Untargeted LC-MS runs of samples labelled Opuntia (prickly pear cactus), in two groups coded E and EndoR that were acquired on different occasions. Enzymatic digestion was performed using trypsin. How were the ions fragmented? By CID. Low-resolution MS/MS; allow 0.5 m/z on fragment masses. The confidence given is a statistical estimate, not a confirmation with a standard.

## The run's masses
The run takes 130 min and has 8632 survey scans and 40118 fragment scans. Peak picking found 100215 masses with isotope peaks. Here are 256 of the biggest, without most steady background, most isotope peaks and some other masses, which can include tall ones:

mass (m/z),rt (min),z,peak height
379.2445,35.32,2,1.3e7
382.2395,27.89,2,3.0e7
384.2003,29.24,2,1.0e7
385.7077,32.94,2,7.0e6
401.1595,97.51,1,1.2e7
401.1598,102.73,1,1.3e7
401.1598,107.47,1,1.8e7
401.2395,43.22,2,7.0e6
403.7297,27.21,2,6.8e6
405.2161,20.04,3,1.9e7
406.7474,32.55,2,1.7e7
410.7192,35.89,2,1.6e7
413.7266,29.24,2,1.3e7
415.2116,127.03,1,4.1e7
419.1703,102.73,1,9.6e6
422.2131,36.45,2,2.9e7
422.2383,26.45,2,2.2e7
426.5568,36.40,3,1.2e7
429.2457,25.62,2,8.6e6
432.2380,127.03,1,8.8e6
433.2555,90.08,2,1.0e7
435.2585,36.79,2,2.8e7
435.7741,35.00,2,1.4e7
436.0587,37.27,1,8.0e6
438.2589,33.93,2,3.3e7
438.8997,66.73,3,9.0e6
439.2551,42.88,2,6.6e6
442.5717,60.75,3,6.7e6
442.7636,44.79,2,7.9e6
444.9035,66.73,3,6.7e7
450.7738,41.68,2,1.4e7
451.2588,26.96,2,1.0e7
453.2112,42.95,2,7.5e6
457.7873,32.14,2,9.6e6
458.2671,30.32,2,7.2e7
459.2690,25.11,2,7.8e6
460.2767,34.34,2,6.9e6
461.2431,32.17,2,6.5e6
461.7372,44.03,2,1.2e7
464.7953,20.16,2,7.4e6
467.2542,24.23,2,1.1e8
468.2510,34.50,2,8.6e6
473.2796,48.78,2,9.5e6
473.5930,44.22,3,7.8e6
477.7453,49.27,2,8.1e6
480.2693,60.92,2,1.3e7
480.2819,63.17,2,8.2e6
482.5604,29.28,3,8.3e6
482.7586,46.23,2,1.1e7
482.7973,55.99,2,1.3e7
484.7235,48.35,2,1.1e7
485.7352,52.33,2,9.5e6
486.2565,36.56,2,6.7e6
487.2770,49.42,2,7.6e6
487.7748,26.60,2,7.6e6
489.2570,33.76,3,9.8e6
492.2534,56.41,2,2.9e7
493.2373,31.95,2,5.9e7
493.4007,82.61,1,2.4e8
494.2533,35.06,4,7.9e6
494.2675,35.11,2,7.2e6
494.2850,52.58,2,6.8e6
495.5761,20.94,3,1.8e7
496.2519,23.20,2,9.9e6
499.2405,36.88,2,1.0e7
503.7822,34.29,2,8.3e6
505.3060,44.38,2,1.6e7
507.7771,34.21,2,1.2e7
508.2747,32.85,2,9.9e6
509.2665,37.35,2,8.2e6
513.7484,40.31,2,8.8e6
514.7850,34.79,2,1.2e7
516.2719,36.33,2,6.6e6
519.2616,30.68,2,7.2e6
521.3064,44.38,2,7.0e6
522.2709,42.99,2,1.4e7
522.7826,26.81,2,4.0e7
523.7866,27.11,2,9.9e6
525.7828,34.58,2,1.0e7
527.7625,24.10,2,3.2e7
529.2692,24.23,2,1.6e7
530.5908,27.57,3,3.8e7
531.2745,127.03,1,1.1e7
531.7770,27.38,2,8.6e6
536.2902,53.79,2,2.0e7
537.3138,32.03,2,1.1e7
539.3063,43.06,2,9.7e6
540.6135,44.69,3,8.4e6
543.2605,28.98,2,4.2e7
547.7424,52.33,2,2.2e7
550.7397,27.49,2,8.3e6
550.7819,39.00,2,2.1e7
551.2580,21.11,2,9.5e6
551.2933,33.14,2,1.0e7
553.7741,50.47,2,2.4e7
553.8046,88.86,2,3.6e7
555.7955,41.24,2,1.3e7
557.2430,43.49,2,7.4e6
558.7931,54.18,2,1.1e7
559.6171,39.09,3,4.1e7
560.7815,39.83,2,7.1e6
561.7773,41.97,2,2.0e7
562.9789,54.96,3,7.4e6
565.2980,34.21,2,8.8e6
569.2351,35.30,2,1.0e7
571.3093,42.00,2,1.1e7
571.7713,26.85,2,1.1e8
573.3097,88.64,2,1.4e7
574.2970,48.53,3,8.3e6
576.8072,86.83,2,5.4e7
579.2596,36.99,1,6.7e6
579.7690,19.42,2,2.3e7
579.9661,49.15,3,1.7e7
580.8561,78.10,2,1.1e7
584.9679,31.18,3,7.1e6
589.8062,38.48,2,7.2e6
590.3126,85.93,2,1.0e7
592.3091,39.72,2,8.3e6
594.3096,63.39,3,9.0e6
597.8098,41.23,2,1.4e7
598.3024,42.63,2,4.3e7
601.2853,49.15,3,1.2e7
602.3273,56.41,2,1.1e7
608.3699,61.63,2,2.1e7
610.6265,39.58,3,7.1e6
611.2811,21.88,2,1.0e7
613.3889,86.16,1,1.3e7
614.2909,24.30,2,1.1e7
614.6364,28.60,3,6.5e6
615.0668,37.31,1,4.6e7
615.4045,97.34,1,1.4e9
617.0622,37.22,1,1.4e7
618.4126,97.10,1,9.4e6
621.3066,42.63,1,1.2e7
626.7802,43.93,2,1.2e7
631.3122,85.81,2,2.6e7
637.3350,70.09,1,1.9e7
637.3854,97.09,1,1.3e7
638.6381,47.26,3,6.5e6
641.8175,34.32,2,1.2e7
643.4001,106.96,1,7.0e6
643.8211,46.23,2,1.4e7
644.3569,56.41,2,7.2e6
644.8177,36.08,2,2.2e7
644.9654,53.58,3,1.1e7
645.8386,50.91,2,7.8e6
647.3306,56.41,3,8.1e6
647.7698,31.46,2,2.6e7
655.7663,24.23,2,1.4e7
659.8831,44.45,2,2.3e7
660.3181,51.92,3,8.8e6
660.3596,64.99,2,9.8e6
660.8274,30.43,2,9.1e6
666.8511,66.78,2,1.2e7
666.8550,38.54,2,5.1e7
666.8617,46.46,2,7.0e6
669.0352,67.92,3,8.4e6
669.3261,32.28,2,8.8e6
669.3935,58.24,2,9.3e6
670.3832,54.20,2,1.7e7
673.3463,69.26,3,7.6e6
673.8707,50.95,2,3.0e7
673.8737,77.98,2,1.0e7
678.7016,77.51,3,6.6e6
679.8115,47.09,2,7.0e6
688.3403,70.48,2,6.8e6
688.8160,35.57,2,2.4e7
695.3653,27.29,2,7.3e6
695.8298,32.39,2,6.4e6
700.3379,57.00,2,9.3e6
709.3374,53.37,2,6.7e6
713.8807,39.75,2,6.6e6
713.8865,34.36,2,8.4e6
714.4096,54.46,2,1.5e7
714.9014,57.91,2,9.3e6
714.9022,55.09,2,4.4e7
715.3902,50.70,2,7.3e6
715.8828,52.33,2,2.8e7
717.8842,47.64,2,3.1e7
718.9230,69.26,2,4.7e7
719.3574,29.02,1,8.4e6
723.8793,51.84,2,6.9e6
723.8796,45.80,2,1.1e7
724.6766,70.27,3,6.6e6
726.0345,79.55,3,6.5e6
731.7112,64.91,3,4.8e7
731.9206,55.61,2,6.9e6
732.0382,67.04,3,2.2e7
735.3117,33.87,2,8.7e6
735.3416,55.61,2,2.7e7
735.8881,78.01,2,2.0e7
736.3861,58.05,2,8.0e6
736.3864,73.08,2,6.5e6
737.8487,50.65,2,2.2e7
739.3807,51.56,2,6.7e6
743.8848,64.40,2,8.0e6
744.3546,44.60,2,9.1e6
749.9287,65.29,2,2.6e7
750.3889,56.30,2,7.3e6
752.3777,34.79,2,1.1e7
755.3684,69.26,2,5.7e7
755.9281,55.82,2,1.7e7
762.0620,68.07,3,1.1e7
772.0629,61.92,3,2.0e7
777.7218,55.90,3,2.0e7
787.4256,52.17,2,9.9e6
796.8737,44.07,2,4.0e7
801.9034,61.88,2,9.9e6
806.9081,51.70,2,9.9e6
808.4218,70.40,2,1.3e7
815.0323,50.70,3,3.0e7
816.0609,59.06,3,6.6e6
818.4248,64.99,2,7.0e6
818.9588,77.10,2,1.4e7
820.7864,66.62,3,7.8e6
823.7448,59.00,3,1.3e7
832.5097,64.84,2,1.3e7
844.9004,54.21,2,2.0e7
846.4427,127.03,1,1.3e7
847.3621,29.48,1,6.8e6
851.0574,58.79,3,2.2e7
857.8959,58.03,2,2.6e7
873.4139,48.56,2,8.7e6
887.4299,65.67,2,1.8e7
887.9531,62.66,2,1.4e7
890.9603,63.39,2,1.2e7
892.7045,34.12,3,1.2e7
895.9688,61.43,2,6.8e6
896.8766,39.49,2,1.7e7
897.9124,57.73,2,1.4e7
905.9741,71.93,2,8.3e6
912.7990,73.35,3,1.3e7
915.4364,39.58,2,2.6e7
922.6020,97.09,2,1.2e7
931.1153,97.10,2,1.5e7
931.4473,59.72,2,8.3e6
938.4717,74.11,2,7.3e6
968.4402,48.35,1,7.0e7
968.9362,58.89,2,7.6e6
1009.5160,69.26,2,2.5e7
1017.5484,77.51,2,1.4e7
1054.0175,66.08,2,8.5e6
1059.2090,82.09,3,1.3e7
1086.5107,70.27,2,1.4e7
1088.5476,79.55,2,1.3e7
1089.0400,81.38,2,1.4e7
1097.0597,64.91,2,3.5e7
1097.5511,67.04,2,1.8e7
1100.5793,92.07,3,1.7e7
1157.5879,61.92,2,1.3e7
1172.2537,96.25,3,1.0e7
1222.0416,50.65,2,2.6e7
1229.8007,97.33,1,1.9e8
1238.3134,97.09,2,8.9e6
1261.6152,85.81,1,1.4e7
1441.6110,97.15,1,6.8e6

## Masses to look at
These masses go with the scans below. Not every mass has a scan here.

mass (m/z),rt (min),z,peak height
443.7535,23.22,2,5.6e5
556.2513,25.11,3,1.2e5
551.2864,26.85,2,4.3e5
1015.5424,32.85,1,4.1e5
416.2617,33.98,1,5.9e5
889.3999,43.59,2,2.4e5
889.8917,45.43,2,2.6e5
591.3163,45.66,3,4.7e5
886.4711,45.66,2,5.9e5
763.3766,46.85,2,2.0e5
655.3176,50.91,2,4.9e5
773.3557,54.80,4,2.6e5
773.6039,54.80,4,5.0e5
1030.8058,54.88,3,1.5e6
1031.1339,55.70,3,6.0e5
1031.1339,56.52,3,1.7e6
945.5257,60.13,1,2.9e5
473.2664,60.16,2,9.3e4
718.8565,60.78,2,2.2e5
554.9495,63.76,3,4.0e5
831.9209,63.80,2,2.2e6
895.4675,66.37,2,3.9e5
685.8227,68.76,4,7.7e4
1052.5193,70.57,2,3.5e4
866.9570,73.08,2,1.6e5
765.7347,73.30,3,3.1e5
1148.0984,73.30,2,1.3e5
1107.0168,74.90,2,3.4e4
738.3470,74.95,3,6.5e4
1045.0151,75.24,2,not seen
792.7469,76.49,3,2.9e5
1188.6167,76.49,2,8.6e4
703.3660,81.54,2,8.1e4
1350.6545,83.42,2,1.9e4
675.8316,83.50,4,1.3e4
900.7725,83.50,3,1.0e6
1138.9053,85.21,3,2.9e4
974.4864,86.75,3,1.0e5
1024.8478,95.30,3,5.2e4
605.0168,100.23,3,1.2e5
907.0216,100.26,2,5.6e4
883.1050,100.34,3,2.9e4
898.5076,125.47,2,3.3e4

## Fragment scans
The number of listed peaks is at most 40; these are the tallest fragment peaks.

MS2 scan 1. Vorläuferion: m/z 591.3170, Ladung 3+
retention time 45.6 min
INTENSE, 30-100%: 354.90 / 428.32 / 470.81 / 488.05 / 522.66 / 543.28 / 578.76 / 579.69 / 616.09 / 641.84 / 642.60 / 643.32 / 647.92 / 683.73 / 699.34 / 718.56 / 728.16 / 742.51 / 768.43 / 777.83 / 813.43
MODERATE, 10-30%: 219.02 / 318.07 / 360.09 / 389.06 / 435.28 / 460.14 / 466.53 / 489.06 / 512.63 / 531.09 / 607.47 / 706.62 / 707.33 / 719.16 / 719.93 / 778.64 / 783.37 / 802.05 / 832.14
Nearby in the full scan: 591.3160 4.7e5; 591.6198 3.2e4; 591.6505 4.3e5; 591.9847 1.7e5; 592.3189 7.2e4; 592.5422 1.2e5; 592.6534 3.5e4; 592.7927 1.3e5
Likeliest peptide: FAVAAAPVAAADTGAGAAAAK, 0.99
Peak assignments: y4 (360.09), y6 (488.05), y8 (616.09), y10 (832.14), y18++ (728.16), b2 (219.02), b3 (318.07), b4 (389.06), b5 (460.14), b6 (531.09), b10++ (435.28), b11++ (470.81), b13++ (578.76), b14++ (607.47), b15++ (643.32), b17++ (706.62), b18++ (742.51), b20++ (813.43), b19++ or y19++ (777.83), y6 isotope (489.06)

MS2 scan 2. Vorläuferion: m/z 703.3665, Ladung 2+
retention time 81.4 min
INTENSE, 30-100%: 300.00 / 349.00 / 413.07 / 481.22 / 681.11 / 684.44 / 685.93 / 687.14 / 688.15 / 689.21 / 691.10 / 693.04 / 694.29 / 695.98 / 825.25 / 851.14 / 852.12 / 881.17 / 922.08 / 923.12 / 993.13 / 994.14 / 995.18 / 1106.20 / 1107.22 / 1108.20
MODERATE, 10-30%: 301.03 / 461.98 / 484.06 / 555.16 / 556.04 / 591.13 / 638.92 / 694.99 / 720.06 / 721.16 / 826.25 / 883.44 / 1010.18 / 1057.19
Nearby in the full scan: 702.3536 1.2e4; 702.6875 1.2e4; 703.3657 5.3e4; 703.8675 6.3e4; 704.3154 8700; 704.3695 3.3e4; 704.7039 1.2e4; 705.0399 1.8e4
Likeliest peptide: IWLAAMEELMAK, 0.99
Peak assignments: y3 (349.00), y4 (461.98), y5 (591.13), y6 (720.06), y7 (851.14), y8 (922.08), y9 (993.13), y10 (1106.20), b2 (300.00), b3 (413.07), b4 (484.06), b5 (555.16), b6 (685.93), b9 (1057.19), prec-H2O++ (694.29), prec-NH3++ (694.99), y9 isotope (994.14), y10 isotope (1107.22)

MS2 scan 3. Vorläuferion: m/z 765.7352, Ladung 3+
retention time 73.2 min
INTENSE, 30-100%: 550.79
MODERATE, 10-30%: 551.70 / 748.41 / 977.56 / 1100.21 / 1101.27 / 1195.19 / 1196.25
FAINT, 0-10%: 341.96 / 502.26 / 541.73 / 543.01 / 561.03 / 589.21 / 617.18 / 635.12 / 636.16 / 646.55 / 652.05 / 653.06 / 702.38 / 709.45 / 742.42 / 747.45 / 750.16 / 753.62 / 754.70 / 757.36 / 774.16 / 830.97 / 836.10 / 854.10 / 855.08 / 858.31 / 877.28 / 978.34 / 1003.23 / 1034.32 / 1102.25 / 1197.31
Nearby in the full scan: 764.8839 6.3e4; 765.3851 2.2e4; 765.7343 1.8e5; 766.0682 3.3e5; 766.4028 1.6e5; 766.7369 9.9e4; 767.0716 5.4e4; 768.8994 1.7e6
Likeliest peptide: EVLPPVLGSSSEPPPLFDGTTR, 0.90
Peak assignments: y9 (1003.23), y9++ (502.26), y10 (1100.21), y10++ (550.79), y13++ (702.38), y15++ (774.16), y16++ (830.97), y19++ (977.56), b3 (341.96), b6 (635.12), b7 (748.41), b12 (1195.19), b6-H2O (617.18), b12-H2O++ (589.21), b6 isotope (636.16), y10 isotope (1101.27), b12 isotope (1196.25)

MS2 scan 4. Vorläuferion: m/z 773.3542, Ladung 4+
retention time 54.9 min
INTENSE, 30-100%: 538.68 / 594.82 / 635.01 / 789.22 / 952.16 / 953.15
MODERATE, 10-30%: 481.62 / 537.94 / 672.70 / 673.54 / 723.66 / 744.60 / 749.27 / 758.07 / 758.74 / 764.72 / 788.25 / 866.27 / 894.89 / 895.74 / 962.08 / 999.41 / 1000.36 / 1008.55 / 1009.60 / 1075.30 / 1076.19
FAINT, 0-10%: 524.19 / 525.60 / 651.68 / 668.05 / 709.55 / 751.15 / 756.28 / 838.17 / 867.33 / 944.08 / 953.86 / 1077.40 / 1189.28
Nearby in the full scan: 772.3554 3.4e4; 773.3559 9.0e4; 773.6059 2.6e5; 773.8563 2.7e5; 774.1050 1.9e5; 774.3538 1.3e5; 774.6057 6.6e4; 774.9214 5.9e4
Likeliest peptide: VPGYGLC(cam)TNIINGGVEC(cam)GGNGPDDRVEDR, 0.90
Peak assignments: y6 (789.22), y13++ (723.66), y14++ (788.25), y15++ (838.17), y16++ (866.27), y17++ (894.89), y18++ (952.16), y18+++ (635.01), y19++ (1008.55), y19+++ (672.70), b9 (962.08), b10 (1075.30), b11++ (594.82), b15++ (758.74), b15-H2O++ (749.27), b10 isotope (1076.19)

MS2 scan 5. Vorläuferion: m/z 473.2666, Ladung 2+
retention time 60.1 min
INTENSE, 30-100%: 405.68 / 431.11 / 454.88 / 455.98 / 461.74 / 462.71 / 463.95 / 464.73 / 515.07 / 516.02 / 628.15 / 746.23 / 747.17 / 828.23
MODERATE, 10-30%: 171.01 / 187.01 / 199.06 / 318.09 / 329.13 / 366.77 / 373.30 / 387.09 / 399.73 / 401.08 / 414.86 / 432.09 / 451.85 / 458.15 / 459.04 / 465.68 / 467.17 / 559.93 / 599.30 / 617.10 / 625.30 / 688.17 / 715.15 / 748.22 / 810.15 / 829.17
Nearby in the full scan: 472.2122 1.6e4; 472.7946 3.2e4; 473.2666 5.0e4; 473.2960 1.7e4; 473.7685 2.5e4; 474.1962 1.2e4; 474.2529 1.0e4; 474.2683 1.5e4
Likeliest peptide: SVAAGELSLV, 0.99
Peak assignments: y3 (318.09), y4 (431.11), y6 (617.10), y7 (688.17), b2 (187.01), b4 (329.13), b6 (515.07), b7 (628.15), b8 (715.15), b9 (828.23), prec-H2O++ (463.95), y4 isotope (432.09), b6 isotope (516.02), b9 isotope (829.17)

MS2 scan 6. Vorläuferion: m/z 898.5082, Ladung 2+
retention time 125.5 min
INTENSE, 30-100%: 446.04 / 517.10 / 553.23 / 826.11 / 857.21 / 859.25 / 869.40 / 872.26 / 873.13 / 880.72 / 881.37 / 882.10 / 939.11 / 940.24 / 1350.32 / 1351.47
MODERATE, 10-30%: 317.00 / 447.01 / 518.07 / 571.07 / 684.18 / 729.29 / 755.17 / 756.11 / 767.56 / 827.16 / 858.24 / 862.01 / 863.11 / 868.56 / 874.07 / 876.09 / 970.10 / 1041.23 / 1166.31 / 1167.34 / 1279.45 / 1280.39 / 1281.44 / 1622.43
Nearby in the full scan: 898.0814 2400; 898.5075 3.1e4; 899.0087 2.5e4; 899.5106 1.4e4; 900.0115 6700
Likeliest peptide: (pyro)-QAQFLLAAIQVIAEAAR, 0.99
Peak assignments: y3 (317.00), y4 (446.04), y5 (517.10), y7 (729.29), y8 (857.21), y9 (970.10), y10 (1041.23), b5 (571.07), b6 (684.18), b7 (755.17), b8 (826.11), b9 (939.11), b11 (1166.31), b12 (1279.45), b13 (1350.32), y4 isotope (447.01), b7 isotope (756.11), b8 isotope (827.16), y8 isotope (858.24), b9 isotope (940.24), b11 isotope (1167.34), b12 isotope (1280.39), b13 isotope (1351.47)

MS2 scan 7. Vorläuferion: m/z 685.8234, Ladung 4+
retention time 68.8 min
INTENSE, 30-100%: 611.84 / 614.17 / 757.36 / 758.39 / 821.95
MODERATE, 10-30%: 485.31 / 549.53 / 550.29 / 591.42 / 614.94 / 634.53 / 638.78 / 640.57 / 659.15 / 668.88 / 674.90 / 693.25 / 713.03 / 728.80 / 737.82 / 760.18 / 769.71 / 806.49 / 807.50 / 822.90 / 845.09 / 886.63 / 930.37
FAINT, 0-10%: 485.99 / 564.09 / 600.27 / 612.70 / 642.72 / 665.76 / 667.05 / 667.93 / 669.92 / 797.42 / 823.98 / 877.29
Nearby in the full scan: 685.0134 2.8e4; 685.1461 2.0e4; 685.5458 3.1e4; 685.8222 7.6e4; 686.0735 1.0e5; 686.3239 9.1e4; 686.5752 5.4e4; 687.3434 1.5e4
Likeliest peptide: ERPEFYFEEGAYPEQIDWLGHK, 0.90
Peak assignments: y10++ (611.84), y11++ (693.25), y12++ (728.80), y13++ (757.36), y14++ (821.95), y15++ (886.63), b5 (659.15), b7++ (485.31), b9++ (614.17), b10++ (642.72)

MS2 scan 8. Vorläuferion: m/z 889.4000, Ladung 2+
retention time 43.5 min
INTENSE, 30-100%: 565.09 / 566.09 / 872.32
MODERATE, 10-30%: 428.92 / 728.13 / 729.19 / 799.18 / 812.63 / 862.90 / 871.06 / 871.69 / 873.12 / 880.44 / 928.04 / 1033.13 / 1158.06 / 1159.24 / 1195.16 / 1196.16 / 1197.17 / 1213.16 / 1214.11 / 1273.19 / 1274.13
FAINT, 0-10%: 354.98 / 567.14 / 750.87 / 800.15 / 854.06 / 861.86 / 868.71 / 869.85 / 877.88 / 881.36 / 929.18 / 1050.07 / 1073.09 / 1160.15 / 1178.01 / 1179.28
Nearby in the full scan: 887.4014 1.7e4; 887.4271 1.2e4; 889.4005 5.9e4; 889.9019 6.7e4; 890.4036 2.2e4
Likeliest peptide: YNGGLDTEEAYPYTGK, 0.90
Peak assignments: y5 (565.09), y6 (728.13), y7 (799.18), y8 (928.04), y10 (1158.06), y11 (1273.19), y14++ (750.87), b10 (1050.07), b11 (1213.16), b10-NH3 (1033.13), b11-H2O (1195.16), b11-NH3 (1196.16), prec-H2O++ (880.44), y5 isotope (566.09), y6 isotope (729.19), y8 isotope (929.18), b11-NH3 isotope (1197.17), b11 isotope (1214.11)

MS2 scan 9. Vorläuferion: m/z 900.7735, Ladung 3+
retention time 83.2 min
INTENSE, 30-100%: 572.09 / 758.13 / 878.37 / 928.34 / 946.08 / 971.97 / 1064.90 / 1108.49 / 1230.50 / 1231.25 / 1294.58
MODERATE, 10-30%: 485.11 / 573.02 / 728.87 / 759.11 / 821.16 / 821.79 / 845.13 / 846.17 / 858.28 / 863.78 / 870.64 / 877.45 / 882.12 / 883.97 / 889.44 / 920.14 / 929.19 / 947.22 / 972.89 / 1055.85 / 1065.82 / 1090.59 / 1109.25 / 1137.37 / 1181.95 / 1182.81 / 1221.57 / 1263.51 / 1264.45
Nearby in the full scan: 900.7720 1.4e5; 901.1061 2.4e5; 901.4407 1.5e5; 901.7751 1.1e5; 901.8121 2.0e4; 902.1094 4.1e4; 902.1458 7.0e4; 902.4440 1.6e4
Likeliest peptide: DYKEPPPAPLFEAGELTSWSFYR, 0.90
Peak assignments: y3 (485.11), y4 (572.09), y5 (758.13), y6 (845.13), y7 (946.08), b15++ (821.79), b16++ (878.37), b17++ (928.34), b18++ (971.97), b19++ (1064.90), b21++ (1181.95), b22++ (1263.51), b19-H2O++ (1055.85), b20++ or b10 (1108.49), y4 isotope (573.02), y7 isotope (947.22)

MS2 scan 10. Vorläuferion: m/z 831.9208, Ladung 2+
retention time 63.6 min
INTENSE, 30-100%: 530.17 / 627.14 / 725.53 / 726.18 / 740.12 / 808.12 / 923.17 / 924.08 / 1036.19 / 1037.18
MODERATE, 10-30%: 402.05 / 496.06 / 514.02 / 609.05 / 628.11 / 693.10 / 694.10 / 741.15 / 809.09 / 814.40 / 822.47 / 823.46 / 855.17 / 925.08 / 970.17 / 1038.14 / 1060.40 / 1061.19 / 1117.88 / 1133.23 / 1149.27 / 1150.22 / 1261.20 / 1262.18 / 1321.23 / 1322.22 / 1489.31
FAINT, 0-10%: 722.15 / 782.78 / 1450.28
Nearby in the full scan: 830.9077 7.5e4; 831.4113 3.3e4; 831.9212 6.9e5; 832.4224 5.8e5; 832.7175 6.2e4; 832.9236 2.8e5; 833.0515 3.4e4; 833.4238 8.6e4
Likeliest peptide: VIEGDLLDDYQNLR, 0.99
Peak assignments: y3 (402.05), y4 (530.17), y5 (693.10), y6 (808.12), y7 (923.17), y8 (1036.19), y9 (1149.27), y12++ (726.18), b5 (514.02), b6 (627.14), b7 (740.12), b8 (855.17), b9 (970.17), b10 (1133.23), b11 (1261.20), b5-H2O (496.06), b6-H2O (609.05), b7-H2O (722.15), prec-H2O++ (822.47), b6 isotope (628.11), y5 isotope (694.10), b7 isotope (741.15), y6 isotope (809.09), y7 isotope (924.08), y8 isotope (1037.18)

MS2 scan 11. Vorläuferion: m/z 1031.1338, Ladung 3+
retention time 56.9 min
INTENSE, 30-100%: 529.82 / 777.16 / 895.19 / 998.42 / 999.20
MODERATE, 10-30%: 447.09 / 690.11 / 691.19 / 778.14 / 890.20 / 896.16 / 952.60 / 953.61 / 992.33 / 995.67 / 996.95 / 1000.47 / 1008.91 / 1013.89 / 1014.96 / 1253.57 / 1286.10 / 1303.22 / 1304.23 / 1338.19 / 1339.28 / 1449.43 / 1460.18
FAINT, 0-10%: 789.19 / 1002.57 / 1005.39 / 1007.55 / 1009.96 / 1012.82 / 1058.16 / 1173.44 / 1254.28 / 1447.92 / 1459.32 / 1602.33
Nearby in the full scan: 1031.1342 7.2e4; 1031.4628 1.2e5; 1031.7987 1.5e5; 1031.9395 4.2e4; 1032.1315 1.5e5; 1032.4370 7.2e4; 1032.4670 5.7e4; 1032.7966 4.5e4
Compared with scan 4, this peptide measures about 0.99 Da heavier. The peaks in common include scan 4's y6, y17++ and y18++.
Likeliest peptide: VPGYGLC(cam)TNIIN(deam)GGVEC(cam)GGNGPDDRVEDR, 0.50; alternatively VPGYGLC(cam)TNIINGGVEC(cam)GGN(deam)GPDDRVEDR, 0.30; alternatively something else, 0.20
The peaks do not settle the modification site.
Peak assignments (best match): y6 (789.19), y9++ (529.82), y17++ (895.19), y18++ (952.60), y22++ (1173.44), y25++ (1338.19), y28+++ (998.42), b28++ (1459.32)

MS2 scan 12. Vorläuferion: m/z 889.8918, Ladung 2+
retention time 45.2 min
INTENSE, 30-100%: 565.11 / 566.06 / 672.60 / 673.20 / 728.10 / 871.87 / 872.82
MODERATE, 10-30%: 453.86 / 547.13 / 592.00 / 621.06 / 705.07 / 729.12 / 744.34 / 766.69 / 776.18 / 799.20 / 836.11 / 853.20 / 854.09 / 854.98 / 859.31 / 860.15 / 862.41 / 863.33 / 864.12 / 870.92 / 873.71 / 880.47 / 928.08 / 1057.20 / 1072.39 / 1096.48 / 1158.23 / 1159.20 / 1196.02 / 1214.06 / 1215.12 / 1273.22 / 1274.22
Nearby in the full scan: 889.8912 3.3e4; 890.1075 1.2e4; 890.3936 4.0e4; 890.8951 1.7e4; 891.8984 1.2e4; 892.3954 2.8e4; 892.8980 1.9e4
Relative to scan 8, the neutral mass is about 0.98 Da heavier. Shared peaks include that scan's y5, y6, y7, y8, y10 and y11.
Likeliest peptide: YN(deam)GGLDTEEAYPYTGK, 0.85; alternatively something else, 0.15
Peak assignments: y5 (565.11), y6 (728.10), y7 (799.20), y8 (928.08), y9 (1057.20), y10 (1158.23), y11 (1273.22), b6 (621.06), b11 (1214.06), y5-H2O (547.13), b7-NH3 (705.07), prec-H2O++ (880.47), y5 isotope (566.06), y6 isotope (729.12), y10 isotope (1159.20), b11 isotope (1215.12)

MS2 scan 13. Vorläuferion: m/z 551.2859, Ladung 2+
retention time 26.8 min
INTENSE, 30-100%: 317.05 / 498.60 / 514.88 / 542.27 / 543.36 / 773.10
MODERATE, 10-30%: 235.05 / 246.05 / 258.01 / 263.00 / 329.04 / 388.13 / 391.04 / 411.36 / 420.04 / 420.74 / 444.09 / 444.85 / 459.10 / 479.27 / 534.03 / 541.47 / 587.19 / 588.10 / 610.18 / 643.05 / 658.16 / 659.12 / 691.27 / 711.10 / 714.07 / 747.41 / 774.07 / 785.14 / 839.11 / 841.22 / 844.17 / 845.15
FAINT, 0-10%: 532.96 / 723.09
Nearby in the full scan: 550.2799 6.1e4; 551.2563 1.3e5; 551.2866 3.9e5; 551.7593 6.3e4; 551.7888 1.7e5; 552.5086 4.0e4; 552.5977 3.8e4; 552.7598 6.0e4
Likeliest peptide: SGLADAQAAAAR, 0.99
Peak assignments: y2 (246.05), y3 (317.05), y4 (388.13), y5 (459.10), y6 (587.19), y7 (658.16), y8 (773.10), y9 (844.17), y10++ (479.27), b3 (258.01), b4 (329.04), b5 (444.09), b6 (514.88), b7 (643.05), b8 (714.07), b9 (785.14), prec-H2O++ (542.27), y6 isotope (588.10), y8 isotope (774.07), y9 isotope (845.15)

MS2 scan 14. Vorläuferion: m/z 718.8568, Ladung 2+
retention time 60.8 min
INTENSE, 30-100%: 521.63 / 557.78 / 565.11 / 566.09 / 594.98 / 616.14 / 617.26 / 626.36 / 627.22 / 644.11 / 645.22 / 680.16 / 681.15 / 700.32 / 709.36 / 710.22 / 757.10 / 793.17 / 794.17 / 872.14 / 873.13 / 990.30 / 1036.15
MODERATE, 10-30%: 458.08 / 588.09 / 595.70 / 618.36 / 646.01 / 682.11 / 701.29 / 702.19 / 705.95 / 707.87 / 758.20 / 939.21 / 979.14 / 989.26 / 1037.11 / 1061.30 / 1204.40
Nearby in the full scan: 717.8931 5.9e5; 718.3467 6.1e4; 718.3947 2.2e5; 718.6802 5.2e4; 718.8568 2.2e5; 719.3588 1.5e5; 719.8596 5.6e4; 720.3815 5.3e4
Likeliest peptide: AISEGWLDPSFSK, 0.99
Peak assignments: y5 (565.11), y6 (680.16), y7 (793.17), y8 (979.14), y9 (1036.15), b5 (458.08), b6 (644.11), b7 (757.10), b8 (872.14), prec-H2O++ (709.36), y5 isotope (566.09), y6 isotope (681.15), y7 isotope (794.17), b8 isotope (873.13)

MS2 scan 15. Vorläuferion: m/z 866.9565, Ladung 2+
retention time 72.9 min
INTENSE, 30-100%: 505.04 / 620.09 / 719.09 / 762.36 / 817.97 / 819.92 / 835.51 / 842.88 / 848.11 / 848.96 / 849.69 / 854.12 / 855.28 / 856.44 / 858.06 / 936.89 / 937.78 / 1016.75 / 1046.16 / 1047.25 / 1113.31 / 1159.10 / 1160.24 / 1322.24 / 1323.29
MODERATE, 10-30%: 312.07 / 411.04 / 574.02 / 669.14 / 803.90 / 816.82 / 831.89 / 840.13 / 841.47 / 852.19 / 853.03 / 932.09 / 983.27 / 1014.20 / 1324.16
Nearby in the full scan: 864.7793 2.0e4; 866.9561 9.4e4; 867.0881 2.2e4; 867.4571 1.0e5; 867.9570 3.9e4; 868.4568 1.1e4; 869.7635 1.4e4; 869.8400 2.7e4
Likeliest peptide: TPLVYLNNVVDGCVAR, 0.99
Peak assignments: y5 (505.04), y6 (620.09), y7 (719.09), y8 (817.97), y9 (932.09), y10 (1046.16), y11 (1159.10), y12 (1322.24), y15++ (816.82), b3 (312.07), b4 (411.04), b5 (574.02), b9 (1014.20), b10 (1113.31), b6-H2O (669.14), prec-H2O++ (858.06), y10 isotope (1047.25), y11 isotope (1160.24), y12 isotope (1323.29)

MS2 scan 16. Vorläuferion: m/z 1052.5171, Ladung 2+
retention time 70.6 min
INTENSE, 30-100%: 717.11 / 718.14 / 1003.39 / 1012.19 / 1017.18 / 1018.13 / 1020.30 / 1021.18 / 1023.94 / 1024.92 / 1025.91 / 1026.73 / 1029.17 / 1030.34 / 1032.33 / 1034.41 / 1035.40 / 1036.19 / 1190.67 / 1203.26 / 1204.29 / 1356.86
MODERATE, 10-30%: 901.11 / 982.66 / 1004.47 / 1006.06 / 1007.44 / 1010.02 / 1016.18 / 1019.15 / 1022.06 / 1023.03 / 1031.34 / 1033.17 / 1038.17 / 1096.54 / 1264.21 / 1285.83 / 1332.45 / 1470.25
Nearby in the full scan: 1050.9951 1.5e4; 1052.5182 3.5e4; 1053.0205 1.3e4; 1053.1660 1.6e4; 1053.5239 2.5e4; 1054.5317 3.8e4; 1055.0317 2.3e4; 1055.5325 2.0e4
Likeliest peptide: M(ox)NAQGAALQGSGWVWLGVDK, 0.50; alternatively QPSASQSNNAVGDAGGKSISTK, 0.05; alternatively something else, 0.45
More than one peptide fits the precursor and some of the fragments.
Peak assignments (best match): none made

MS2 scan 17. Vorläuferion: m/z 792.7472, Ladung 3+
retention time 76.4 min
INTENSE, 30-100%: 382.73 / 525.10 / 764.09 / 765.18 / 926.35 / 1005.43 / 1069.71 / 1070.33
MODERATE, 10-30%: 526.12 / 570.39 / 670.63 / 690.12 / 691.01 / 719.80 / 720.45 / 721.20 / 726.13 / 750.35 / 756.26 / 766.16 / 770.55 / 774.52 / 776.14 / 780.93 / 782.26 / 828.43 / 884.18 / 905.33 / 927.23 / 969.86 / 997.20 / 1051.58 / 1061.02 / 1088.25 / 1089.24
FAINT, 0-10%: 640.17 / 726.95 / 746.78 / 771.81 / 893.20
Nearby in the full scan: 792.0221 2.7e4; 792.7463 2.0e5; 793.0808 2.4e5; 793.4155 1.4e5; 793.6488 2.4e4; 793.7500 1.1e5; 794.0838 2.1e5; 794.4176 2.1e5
Likeliest peptide: LSPQVPVYIVNEGSEPPFFTR, 0.90
Peak assignments: y6 (764.09), y6++ (382.73), y7 (893.20), y13++ (746.78), y14++ (828.43), y16++ (926.35), y19++ (1088.25), b5 (525.10), b7 (721.20), b8 (884.18), b12++ (670.63), b5 isotope (526.12), y6 isotope (765.18)

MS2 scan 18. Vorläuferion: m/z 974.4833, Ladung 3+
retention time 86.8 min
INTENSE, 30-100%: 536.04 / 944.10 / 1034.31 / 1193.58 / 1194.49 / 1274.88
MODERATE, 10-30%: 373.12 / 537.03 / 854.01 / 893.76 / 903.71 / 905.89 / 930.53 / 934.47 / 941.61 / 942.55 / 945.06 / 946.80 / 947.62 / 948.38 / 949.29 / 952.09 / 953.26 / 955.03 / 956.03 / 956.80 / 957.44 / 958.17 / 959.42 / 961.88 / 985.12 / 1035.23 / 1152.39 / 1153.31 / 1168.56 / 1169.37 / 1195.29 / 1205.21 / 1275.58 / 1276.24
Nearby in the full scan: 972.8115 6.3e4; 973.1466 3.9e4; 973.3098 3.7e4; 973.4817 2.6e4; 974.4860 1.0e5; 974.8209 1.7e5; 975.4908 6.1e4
Likeliest peptide: VIENAN(deam)VIMATYEDPLLGDVQVYPEK, 0.25; alternatively VIEN(deam)ANVIMATYEDPLLGDVQVYPEK, 0.25; alternatively something else, 0.50
The peaks do not settle the modification site.
Peak assignments (best match): y3 (373.12), y4 (536.04), b17++ (944.10), b22++ (1193.58), b23++ (1274.88), a9 (957.44), y9 or y18++ (1034.31)

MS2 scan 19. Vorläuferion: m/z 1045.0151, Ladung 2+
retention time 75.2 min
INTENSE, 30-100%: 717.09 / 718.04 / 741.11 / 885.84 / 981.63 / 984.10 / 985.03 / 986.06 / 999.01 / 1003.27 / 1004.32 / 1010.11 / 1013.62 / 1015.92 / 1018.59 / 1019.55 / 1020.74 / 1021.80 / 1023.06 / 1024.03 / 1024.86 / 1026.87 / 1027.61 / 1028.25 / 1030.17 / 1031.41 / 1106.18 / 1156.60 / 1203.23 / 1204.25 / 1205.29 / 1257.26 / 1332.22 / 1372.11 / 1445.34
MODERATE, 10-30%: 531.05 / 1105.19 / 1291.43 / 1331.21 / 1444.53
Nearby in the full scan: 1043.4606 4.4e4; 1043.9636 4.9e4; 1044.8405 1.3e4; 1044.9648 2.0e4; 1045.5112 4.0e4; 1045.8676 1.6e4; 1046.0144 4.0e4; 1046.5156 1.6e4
Likeliest peptide: MNAEGAALQGSGWVWLGVDK, 0.35; alternatively something else, 0.65
Peak assignments: y5 (531.05), y13 (1444.53)

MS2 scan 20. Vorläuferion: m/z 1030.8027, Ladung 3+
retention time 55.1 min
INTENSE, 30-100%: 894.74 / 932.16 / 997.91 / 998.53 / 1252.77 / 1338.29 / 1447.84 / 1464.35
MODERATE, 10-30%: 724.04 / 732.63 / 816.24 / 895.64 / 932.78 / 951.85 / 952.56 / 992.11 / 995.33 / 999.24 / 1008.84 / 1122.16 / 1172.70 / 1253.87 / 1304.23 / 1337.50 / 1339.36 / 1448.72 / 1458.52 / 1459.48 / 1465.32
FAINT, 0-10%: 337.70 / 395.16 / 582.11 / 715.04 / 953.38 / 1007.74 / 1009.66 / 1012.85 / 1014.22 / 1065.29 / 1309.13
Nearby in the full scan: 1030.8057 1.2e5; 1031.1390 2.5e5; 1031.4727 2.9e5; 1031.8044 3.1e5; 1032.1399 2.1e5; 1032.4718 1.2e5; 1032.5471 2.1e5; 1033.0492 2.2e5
The same neutral mass as scan 4, at another charge and at about the same time. Recurring here: that scan's y13++, y17++, y18++ and y19++.
Likeliest peptide: VPGYGLC(cam)TNIINGGVEC(cam)GGNGPDDRVEDR, 0.99
Peak assignments: y5++ (337.70), y6++ (395.16), y13++ (724.04), y17++ (894.74), y18++ (951.85), y19++ (1008.84), y20++ (1065.29), y21++ (1122.16), y23++ (1252.77), y24++ (1309.13), y25++ (1337.50), y27++ (1447.84), y28+++ (997.91), b28++ (1458.52), y22++ or y10 (1172.70)

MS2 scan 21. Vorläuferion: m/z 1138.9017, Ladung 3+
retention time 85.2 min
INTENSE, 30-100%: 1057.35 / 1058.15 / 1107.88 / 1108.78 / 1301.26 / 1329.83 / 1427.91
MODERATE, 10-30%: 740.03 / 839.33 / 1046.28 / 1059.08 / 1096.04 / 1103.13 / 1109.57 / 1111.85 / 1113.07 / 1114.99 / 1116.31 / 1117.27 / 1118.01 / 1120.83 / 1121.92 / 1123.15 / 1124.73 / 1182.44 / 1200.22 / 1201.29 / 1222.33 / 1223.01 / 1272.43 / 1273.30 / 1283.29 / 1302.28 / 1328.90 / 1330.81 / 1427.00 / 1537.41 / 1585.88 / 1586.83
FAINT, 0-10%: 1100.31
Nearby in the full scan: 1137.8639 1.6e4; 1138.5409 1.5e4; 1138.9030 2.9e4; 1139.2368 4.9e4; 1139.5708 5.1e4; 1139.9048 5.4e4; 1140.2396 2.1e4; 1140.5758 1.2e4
Likeliest peptide: IEM(ox)TAPVITEVTPSDGPLC(cam)QSSFVVSFYVPK, 0.90
Peak assignments: y6 (740.03), y7 (839.33), y19++ (1057.35), y20++ (1107.88), y22++ (1222.33), y23++ (1272.43), y26++ (1427.00), y29++ (1586.83), b11 (1200.22), b12 (1301.26), b21++ (1121.92), b29++ (1585.88), b11-H2O (1182.44), b12-H2O (1283.29), y24++ or b25-H2O++ (1328.90), b12 isotope (1302.28)

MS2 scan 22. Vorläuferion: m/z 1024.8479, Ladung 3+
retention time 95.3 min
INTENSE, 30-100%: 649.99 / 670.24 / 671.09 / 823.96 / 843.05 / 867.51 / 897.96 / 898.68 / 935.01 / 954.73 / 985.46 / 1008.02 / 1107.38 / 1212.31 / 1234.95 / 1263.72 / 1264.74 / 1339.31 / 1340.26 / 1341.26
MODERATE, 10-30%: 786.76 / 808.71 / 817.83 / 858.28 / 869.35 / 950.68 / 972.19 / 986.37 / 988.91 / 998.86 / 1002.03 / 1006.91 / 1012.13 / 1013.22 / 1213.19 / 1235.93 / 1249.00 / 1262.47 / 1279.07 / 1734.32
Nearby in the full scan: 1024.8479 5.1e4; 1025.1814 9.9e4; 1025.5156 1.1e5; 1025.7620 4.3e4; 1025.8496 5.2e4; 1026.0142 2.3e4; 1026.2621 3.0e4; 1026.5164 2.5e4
Likeliest peptide: GQDTFTPISSMLPTSAVPDPDNLELWLK, 0.60; alternatively something else, 0.40
Peak assignments: y16++ (897.96), y17++ (954.73), y20++ (1107.38), y22++ (1212.31), y23++ (1262.47), b16++ (817.83), b17++ (867.51), b17-H2O++ (858.28), b24-H2O++ or b24-NH3++ (1249.00)

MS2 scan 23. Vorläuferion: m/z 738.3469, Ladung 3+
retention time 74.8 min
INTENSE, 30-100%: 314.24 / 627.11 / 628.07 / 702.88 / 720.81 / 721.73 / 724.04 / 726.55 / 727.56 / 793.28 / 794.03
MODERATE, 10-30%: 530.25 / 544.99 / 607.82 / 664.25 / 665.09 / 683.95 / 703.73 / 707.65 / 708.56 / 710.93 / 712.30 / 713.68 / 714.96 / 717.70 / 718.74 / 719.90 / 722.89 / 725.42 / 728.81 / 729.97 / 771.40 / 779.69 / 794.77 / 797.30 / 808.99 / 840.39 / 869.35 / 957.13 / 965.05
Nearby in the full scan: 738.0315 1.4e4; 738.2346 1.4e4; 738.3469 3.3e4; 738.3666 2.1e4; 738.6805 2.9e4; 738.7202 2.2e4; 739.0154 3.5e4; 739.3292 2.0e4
Likeliest peptide: FNSGC(cam)GWPAFYEGLPGAINR, 0.90
Peak assignments: y5 (530.25), y6 (627.11), y6++ (314.24), y8 (797.30), y13++ (702.88), b14++ (794.03), y6 isotope (628.07)

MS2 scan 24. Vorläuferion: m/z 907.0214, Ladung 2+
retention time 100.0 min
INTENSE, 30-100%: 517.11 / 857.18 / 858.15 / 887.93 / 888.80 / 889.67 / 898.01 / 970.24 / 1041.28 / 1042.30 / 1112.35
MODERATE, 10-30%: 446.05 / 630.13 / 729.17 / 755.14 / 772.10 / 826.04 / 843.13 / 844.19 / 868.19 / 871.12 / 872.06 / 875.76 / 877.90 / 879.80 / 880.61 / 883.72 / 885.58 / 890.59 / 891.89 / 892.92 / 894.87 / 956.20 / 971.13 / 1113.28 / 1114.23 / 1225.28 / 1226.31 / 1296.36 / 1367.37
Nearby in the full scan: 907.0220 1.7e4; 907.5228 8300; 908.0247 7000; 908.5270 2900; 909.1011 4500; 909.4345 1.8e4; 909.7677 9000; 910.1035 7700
Against scan 6, the neutral mass is about 17.03 Da heavier. Recurring here: that scan's y4, y5, y7, y8, y9 and y10. Moved by the same mass: scan 6's b7 to 772.10, b8 to 843.13, b9 to 956.20, b12 to 1296.36, b13 to 1367.37.
Likeliest peptide: QAQFLLAAIQVIAEAAR, 0.99
Peak assignments: y4 (446.05), y5 (517.11), y6 (630.13), y7 (729.17), y8 (857.18), y9 (970.24), y10 (1041.28), y11 (1112.35), y12 (1225.28), b7 (772.10), b8 (843.13), b9 (956.20), b12 (1296.36), b13 (1367.37), b7-NH3 (755.14), b8-NH3 (826.04), prec-H2O++ (898.01), y9 isotope (971.13), y11 isotope (1113.28), y12 isotope (1226.31)

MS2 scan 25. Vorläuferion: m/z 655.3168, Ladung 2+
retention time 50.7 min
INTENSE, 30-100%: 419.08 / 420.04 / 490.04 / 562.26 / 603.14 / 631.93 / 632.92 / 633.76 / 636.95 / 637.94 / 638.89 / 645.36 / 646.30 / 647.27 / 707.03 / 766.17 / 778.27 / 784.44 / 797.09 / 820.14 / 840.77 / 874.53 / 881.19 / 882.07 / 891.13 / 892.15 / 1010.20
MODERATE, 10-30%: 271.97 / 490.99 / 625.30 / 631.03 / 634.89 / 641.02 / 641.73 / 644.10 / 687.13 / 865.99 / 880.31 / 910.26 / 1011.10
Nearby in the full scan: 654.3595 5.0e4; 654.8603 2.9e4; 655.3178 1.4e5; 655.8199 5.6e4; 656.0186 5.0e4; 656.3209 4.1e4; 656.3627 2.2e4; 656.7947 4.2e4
Likeliest peptide: ADIEDYLASQGK, 0.99
Peak assignments: y4 (419.08), y5 (490.04), y6 (603.14), y7 (766.17), y8 (881.19), y9 (1010.20), y10++ (562.26), b6 (707.03), b7 (820.14), b8 (891.13), a3 (271.97), prec-H2O++ (646.30), y4 isotope (420.04), y5 isotope (490.99), y8 isotope (882.07), b8 isotope (892.15), y9 isotope (1011.10)

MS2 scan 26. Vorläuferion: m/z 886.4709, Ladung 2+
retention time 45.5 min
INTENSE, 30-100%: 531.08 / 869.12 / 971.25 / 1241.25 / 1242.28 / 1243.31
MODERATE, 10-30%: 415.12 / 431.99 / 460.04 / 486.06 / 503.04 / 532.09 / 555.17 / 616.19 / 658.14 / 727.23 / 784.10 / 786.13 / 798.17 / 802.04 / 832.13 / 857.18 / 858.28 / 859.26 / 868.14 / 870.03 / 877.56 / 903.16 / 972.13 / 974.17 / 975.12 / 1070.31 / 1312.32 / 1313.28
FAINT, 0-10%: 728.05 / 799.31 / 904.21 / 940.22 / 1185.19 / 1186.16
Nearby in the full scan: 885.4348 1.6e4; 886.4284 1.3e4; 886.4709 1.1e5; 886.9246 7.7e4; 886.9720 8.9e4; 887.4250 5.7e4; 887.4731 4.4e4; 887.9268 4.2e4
The same neutral mass as scan 1, at another charge and at about the same time. Recurring here: scan 1's b5, b6, y8 and y10.
Likeliest peptide: FAVAAAPVAAADTGAGAAAAK, 0.90
Peak assignments: y8 (616.19), y10 (832.13), y11 (903.16), y12 (974.17), y15 (1241.25), y16 (1312.32), b5 (460.04), b6 (531.08), b8 (727.23), b9 (798.17), b10 (869.12), b11 (940.22), a5 (431.99), a6 (503.04), b6 isotope (532.09), b10 isotope (870.03), y11 isotope (904.21), y12 isotope (975.12), y15 isotope (1242.28)

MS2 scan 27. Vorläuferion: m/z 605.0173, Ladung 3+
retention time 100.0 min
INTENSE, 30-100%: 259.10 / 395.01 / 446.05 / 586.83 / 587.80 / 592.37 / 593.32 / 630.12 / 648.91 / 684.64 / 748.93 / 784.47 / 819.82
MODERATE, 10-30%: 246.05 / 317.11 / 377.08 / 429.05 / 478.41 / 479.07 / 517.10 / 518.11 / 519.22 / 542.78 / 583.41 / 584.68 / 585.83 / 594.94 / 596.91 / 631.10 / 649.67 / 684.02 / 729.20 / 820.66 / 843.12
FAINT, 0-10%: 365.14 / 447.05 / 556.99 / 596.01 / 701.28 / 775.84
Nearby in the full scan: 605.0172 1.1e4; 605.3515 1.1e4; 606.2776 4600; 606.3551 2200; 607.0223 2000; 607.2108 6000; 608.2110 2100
The same neutral mass as scan 24, in a different charge state and at about the same time. Recurring here: that scan's y4, y5, y6 and y7.
Likeliest peptide: QAQFLLAAIQVIAEAAR, 0.99
Peak assignments: y2 (246.05), y3 (317.11), y4 (446.05), y5 (517.10), y5++ (259.10), y6 (630.12), y7 (729.20), y7++ (365.14), y11++ (556.99), y16++ (843.12), b6 (701.28), b10++ (542.78), b11++ (592.37), b12++ (648.91), b13++ (684.64), b14++ (748.93), b15++ (784.47), b16++ (819.82), b11-H2O++ (583.41), y8++ or y4-NH3 (429.05), y4 isotope (447.05), y5 isotope (518.11), y6 isotope (631.10)

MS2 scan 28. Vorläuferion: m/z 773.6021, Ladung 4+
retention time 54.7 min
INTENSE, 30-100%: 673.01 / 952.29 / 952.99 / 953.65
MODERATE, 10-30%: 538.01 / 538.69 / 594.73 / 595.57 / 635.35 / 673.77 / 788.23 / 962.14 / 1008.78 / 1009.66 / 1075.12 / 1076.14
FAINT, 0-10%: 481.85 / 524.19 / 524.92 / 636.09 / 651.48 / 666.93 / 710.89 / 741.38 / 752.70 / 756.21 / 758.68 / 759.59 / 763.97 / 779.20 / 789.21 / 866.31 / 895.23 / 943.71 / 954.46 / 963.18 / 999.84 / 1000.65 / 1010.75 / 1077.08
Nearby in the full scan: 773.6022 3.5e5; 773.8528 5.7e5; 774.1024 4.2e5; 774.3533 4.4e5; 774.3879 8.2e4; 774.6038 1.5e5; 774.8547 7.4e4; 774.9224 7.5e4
Likeliest peptide: VPGYGLC(cam)TNIIN(deam)GGVEC(cam)GGNGPDDRVEDR, 0.40; alternatively something else, 0.60
Peak assignments: y14++ (788.23), y16++ (866.31), y18++ (952.29), y18+++ (635.35), y19++ (1008.78), y19+++ (673.01), b9 (962.14), b10 (1075.12), b11++ (594.73), b15++ (758.68), y14-H2O++ (779.20), y19-H2O++ (999.84), b9 isotope (963.18)

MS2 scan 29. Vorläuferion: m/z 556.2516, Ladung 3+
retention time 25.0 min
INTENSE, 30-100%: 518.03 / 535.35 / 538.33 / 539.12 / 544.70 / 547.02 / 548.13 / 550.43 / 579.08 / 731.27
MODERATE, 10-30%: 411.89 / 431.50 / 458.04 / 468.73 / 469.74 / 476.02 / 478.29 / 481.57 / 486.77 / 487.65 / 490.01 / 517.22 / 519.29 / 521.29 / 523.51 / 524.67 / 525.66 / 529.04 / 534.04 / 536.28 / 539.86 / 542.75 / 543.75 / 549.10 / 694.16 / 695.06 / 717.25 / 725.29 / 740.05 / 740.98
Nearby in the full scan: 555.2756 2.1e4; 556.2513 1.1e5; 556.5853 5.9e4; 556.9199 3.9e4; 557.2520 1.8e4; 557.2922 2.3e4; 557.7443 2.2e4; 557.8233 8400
Likeliest peptide: TSYHELNQM(ox)AEEAK, 0.99
Peak assignments: y4 (476.02), y5 (547.02), y6 (694.16), y7++ (411.89), y8++ (468.73), y12++ (740.05), b6 (731.27), b12++ (725.29), prec-H2O+++ (550.43)

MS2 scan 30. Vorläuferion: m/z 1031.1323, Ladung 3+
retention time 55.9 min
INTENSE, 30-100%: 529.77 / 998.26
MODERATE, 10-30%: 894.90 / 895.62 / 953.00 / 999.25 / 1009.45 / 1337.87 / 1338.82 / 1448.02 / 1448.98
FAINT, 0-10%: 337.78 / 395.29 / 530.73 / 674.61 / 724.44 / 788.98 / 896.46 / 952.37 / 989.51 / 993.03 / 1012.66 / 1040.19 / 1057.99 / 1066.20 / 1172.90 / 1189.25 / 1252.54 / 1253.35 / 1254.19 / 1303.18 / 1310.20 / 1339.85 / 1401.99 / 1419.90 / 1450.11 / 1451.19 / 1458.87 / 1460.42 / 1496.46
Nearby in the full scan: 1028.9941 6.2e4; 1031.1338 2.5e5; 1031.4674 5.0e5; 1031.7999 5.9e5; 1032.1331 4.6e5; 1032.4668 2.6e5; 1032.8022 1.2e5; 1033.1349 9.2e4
Relative to scan 20, the neutral mass is about 0.99 Da heavier. Recurring here: scan 20's b28++, y25++, y27++ and y28+++.
Likeliest peptide: VPGYGLC(cam)TNIINGGVEC(cam)GGN(deam)GPDDRVEDR, 0.75; alternatively VPGYGLC(cam)TNIIN(deam)GGVEC(cam)GGNGPDDRVEDR, 0.10
The peaks do not settle the modification site.
Peak assignments (best match): y9 (1057.99), y9++ (529.77), y17++ (895.62), y18++ (952.37), y22++ (1172.90), y25++ (1337.87), y27++ (1448.02), y28++ (1496.46), y28+++ (998.26), b28++ (1458.87), y9-H2O (1040.19)

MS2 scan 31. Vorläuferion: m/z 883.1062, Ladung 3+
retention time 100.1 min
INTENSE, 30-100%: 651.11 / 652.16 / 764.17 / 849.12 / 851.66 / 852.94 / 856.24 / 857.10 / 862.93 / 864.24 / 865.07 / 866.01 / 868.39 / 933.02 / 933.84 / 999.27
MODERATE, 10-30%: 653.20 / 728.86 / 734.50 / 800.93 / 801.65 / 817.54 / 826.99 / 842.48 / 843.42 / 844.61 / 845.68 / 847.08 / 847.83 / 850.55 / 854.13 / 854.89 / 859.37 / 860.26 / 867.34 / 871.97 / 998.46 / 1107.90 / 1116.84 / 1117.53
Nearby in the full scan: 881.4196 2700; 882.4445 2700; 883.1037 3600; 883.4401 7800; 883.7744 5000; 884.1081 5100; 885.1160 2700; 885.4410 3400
Likeliest peptide: DIWPSNDEIAEVVQTSVLPEMFK, 0.35; alternatively DIWPSNEEIAEVVQSSVLPEMFK, 0.25; alternatively something else, 0.40
More than one peptide fits the precursor and some of the fragments.
Peak assignments (best match): y5 (651.11), y6 (764.17), y20++ (1117.53), b18++ (999.27), y5 isotope (652.16)

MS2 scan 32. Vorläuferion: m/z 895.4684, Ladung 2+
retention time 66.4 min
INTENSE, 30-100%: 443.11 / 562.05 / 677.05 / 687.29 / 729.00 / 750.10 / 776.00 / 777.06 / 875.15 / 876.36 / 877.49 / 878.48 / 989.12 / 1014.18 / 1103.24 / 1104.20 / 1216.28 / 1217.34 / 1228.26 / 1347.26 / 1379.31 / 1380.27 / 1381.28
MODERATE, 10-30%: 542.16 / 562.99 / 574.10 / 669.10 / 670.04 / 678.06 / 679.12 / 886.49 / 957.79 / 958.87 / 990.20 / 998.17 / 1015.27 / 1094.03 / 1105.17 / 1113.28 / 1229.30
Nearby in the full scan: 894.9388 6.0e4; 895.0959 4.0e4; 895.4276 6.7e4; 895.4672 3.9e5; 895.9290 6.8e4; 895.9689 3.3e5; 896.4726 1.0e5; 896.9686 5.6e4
Against scan 15, this peptide measures about 57.02 Da heavier. Recurring here: that scan's b5, b9 and b10. Moved by the same mass: scan 15's y5 to 562.05, y6 to 677.05, y7 to 776.00, y8 to 875.15, y9 to 989.12.
Likeliest peptide: TPLVYLNNVVDGC(cam)VAR, 0.99
Peak assignments: y5 (562.05), y6 (677.05), y7 (776.00), y8 (875.15), y9 (989.12), y10 (1103.24), y11 (1216.28), y12 (1379.31), b5 (574.10), b6 (687.29), b9 (1014.18), b10 (1113.28), b11 (1228.26), b6-H2O (669.10), b6-NH3 (670.04), prec-H2O++ (886.49), y5 isotope (562.99), y6 isotope (678.06), y7 isotope (777.06), y9 isotope (990.20), b9 isotope (1015.27), y10 isotope (1104.20), y11 isotope (1217.34), b11 isotope (1229.30), y12 isotope (1380.27)

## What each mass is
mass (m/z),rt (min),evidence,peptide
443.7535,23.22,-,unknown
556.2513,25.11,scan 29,TSYHELNQM(ox)AEEAK
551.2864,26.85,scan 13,SGLADAQAAAAR
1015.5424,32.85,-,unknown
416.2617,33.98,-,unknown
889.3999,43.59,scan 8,YNGGLDTEEAYPYTGK
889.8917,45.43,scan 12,YN(deam)GGLDTEEAYPYTGK
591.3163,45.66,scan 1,FAVAAAPVAAADTGAGAAAAK
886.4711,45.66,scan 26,FAVAAAPVAAADTGAGAAAAK
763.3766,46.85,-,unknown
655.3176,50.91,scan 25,ADIEDYLASQGK
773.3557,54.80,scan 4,VPGYGLC(cam)TNIINGGVEC(cam)GGNGPDDRVEDR
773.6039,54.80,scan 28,VPGYGLC(cam)TNIIN(deam)GGVEC(cam)GGNGPDDRVEDR (only a guess)
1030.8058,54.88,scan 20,VPGYGLC(cam)TNIINGGVEC(cam)GGNGPDDRVEDR
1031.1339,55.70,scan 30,VPGYGLC(cam)TNIINGGVEC(cam)GGN(deam)GPDDRVEDR (site uncertain)
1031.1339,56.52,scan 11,VPGYGLC(cam)TNIIN(deam)GGVEC(cam)GGNGPDDRVEDR (site uncertain)
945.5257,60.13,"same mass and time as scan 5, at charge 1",SVAAGELSLV
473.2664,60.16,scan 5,SVAAGELSLV
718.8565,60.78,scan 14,AISEGWLDPSFSK
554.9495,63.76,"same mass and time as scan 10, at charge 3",VIEGDLLDDYQNLR
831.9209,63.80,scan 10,VIEGDLLDDYQNLR
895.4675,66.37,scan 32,TPLVYLNNVVDGC(cam)VAR
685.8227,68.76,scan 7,ERPEFYFEEGAYPEQIDWLGHK
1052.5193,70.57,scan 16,M(ox)NAQGAALQGSGWVWLGVDK (only a guess)
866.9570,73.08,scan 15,TPLVYLNNVVDGCVAR
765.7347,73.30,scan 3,EVLPPVLGSSSEPPPLFDGTTR
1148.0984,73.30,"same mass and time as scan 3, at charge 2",EVLPPVLGSSSEPPPLFDGTTR
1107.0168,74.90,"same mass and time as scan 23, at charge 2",FNSGC(cam)GWPAFYEGLPGAINR
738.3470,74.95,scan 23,FNSGC(cam)GWPAFYEGLPGAINR
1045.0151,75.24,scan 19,MNAEGAALQGSGWVWLGVDK (only a guess)
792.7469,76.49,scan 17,LSPQVPVYIVNEGSEPPFFTR
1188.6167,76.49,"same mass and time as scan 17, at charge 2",LSPQVPVYIVNEGSEPPFFTR
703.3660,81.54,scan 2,IWLAAMEELMAK
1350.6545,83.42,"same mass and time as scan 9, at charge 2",DYKEPPPAPLFEAGELTSWSFYR
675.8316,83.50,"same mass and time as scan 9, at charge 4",DYKEPPPAPLFEAGELTSWSFYR
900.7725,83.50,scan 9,DYKEPPPAPLFEAGELTSWSFYR
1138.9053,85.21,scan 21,IEM(ox)TAPVITEVTPSDGPLC(cam)QSSFVVSFYVPK
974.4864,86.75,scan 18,VIENAN(deam)VIMATYEDPLLGDVQVYPEK (only a guess)
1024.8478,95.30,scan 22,GQDTFTPISSMLPTSAVPDPDNLELWLK (uncertain)
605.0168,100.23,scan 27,QAQFLLAAIQVIAEAAR
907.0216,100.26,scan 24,QAQFLLAAIQVIAEAAR
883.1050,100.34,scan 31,DIWPSNDEIAEVVQTSVLPEMFK (only a guess)
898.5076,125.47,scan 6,(pyro)-QAQFLLAAIQVIAEAAR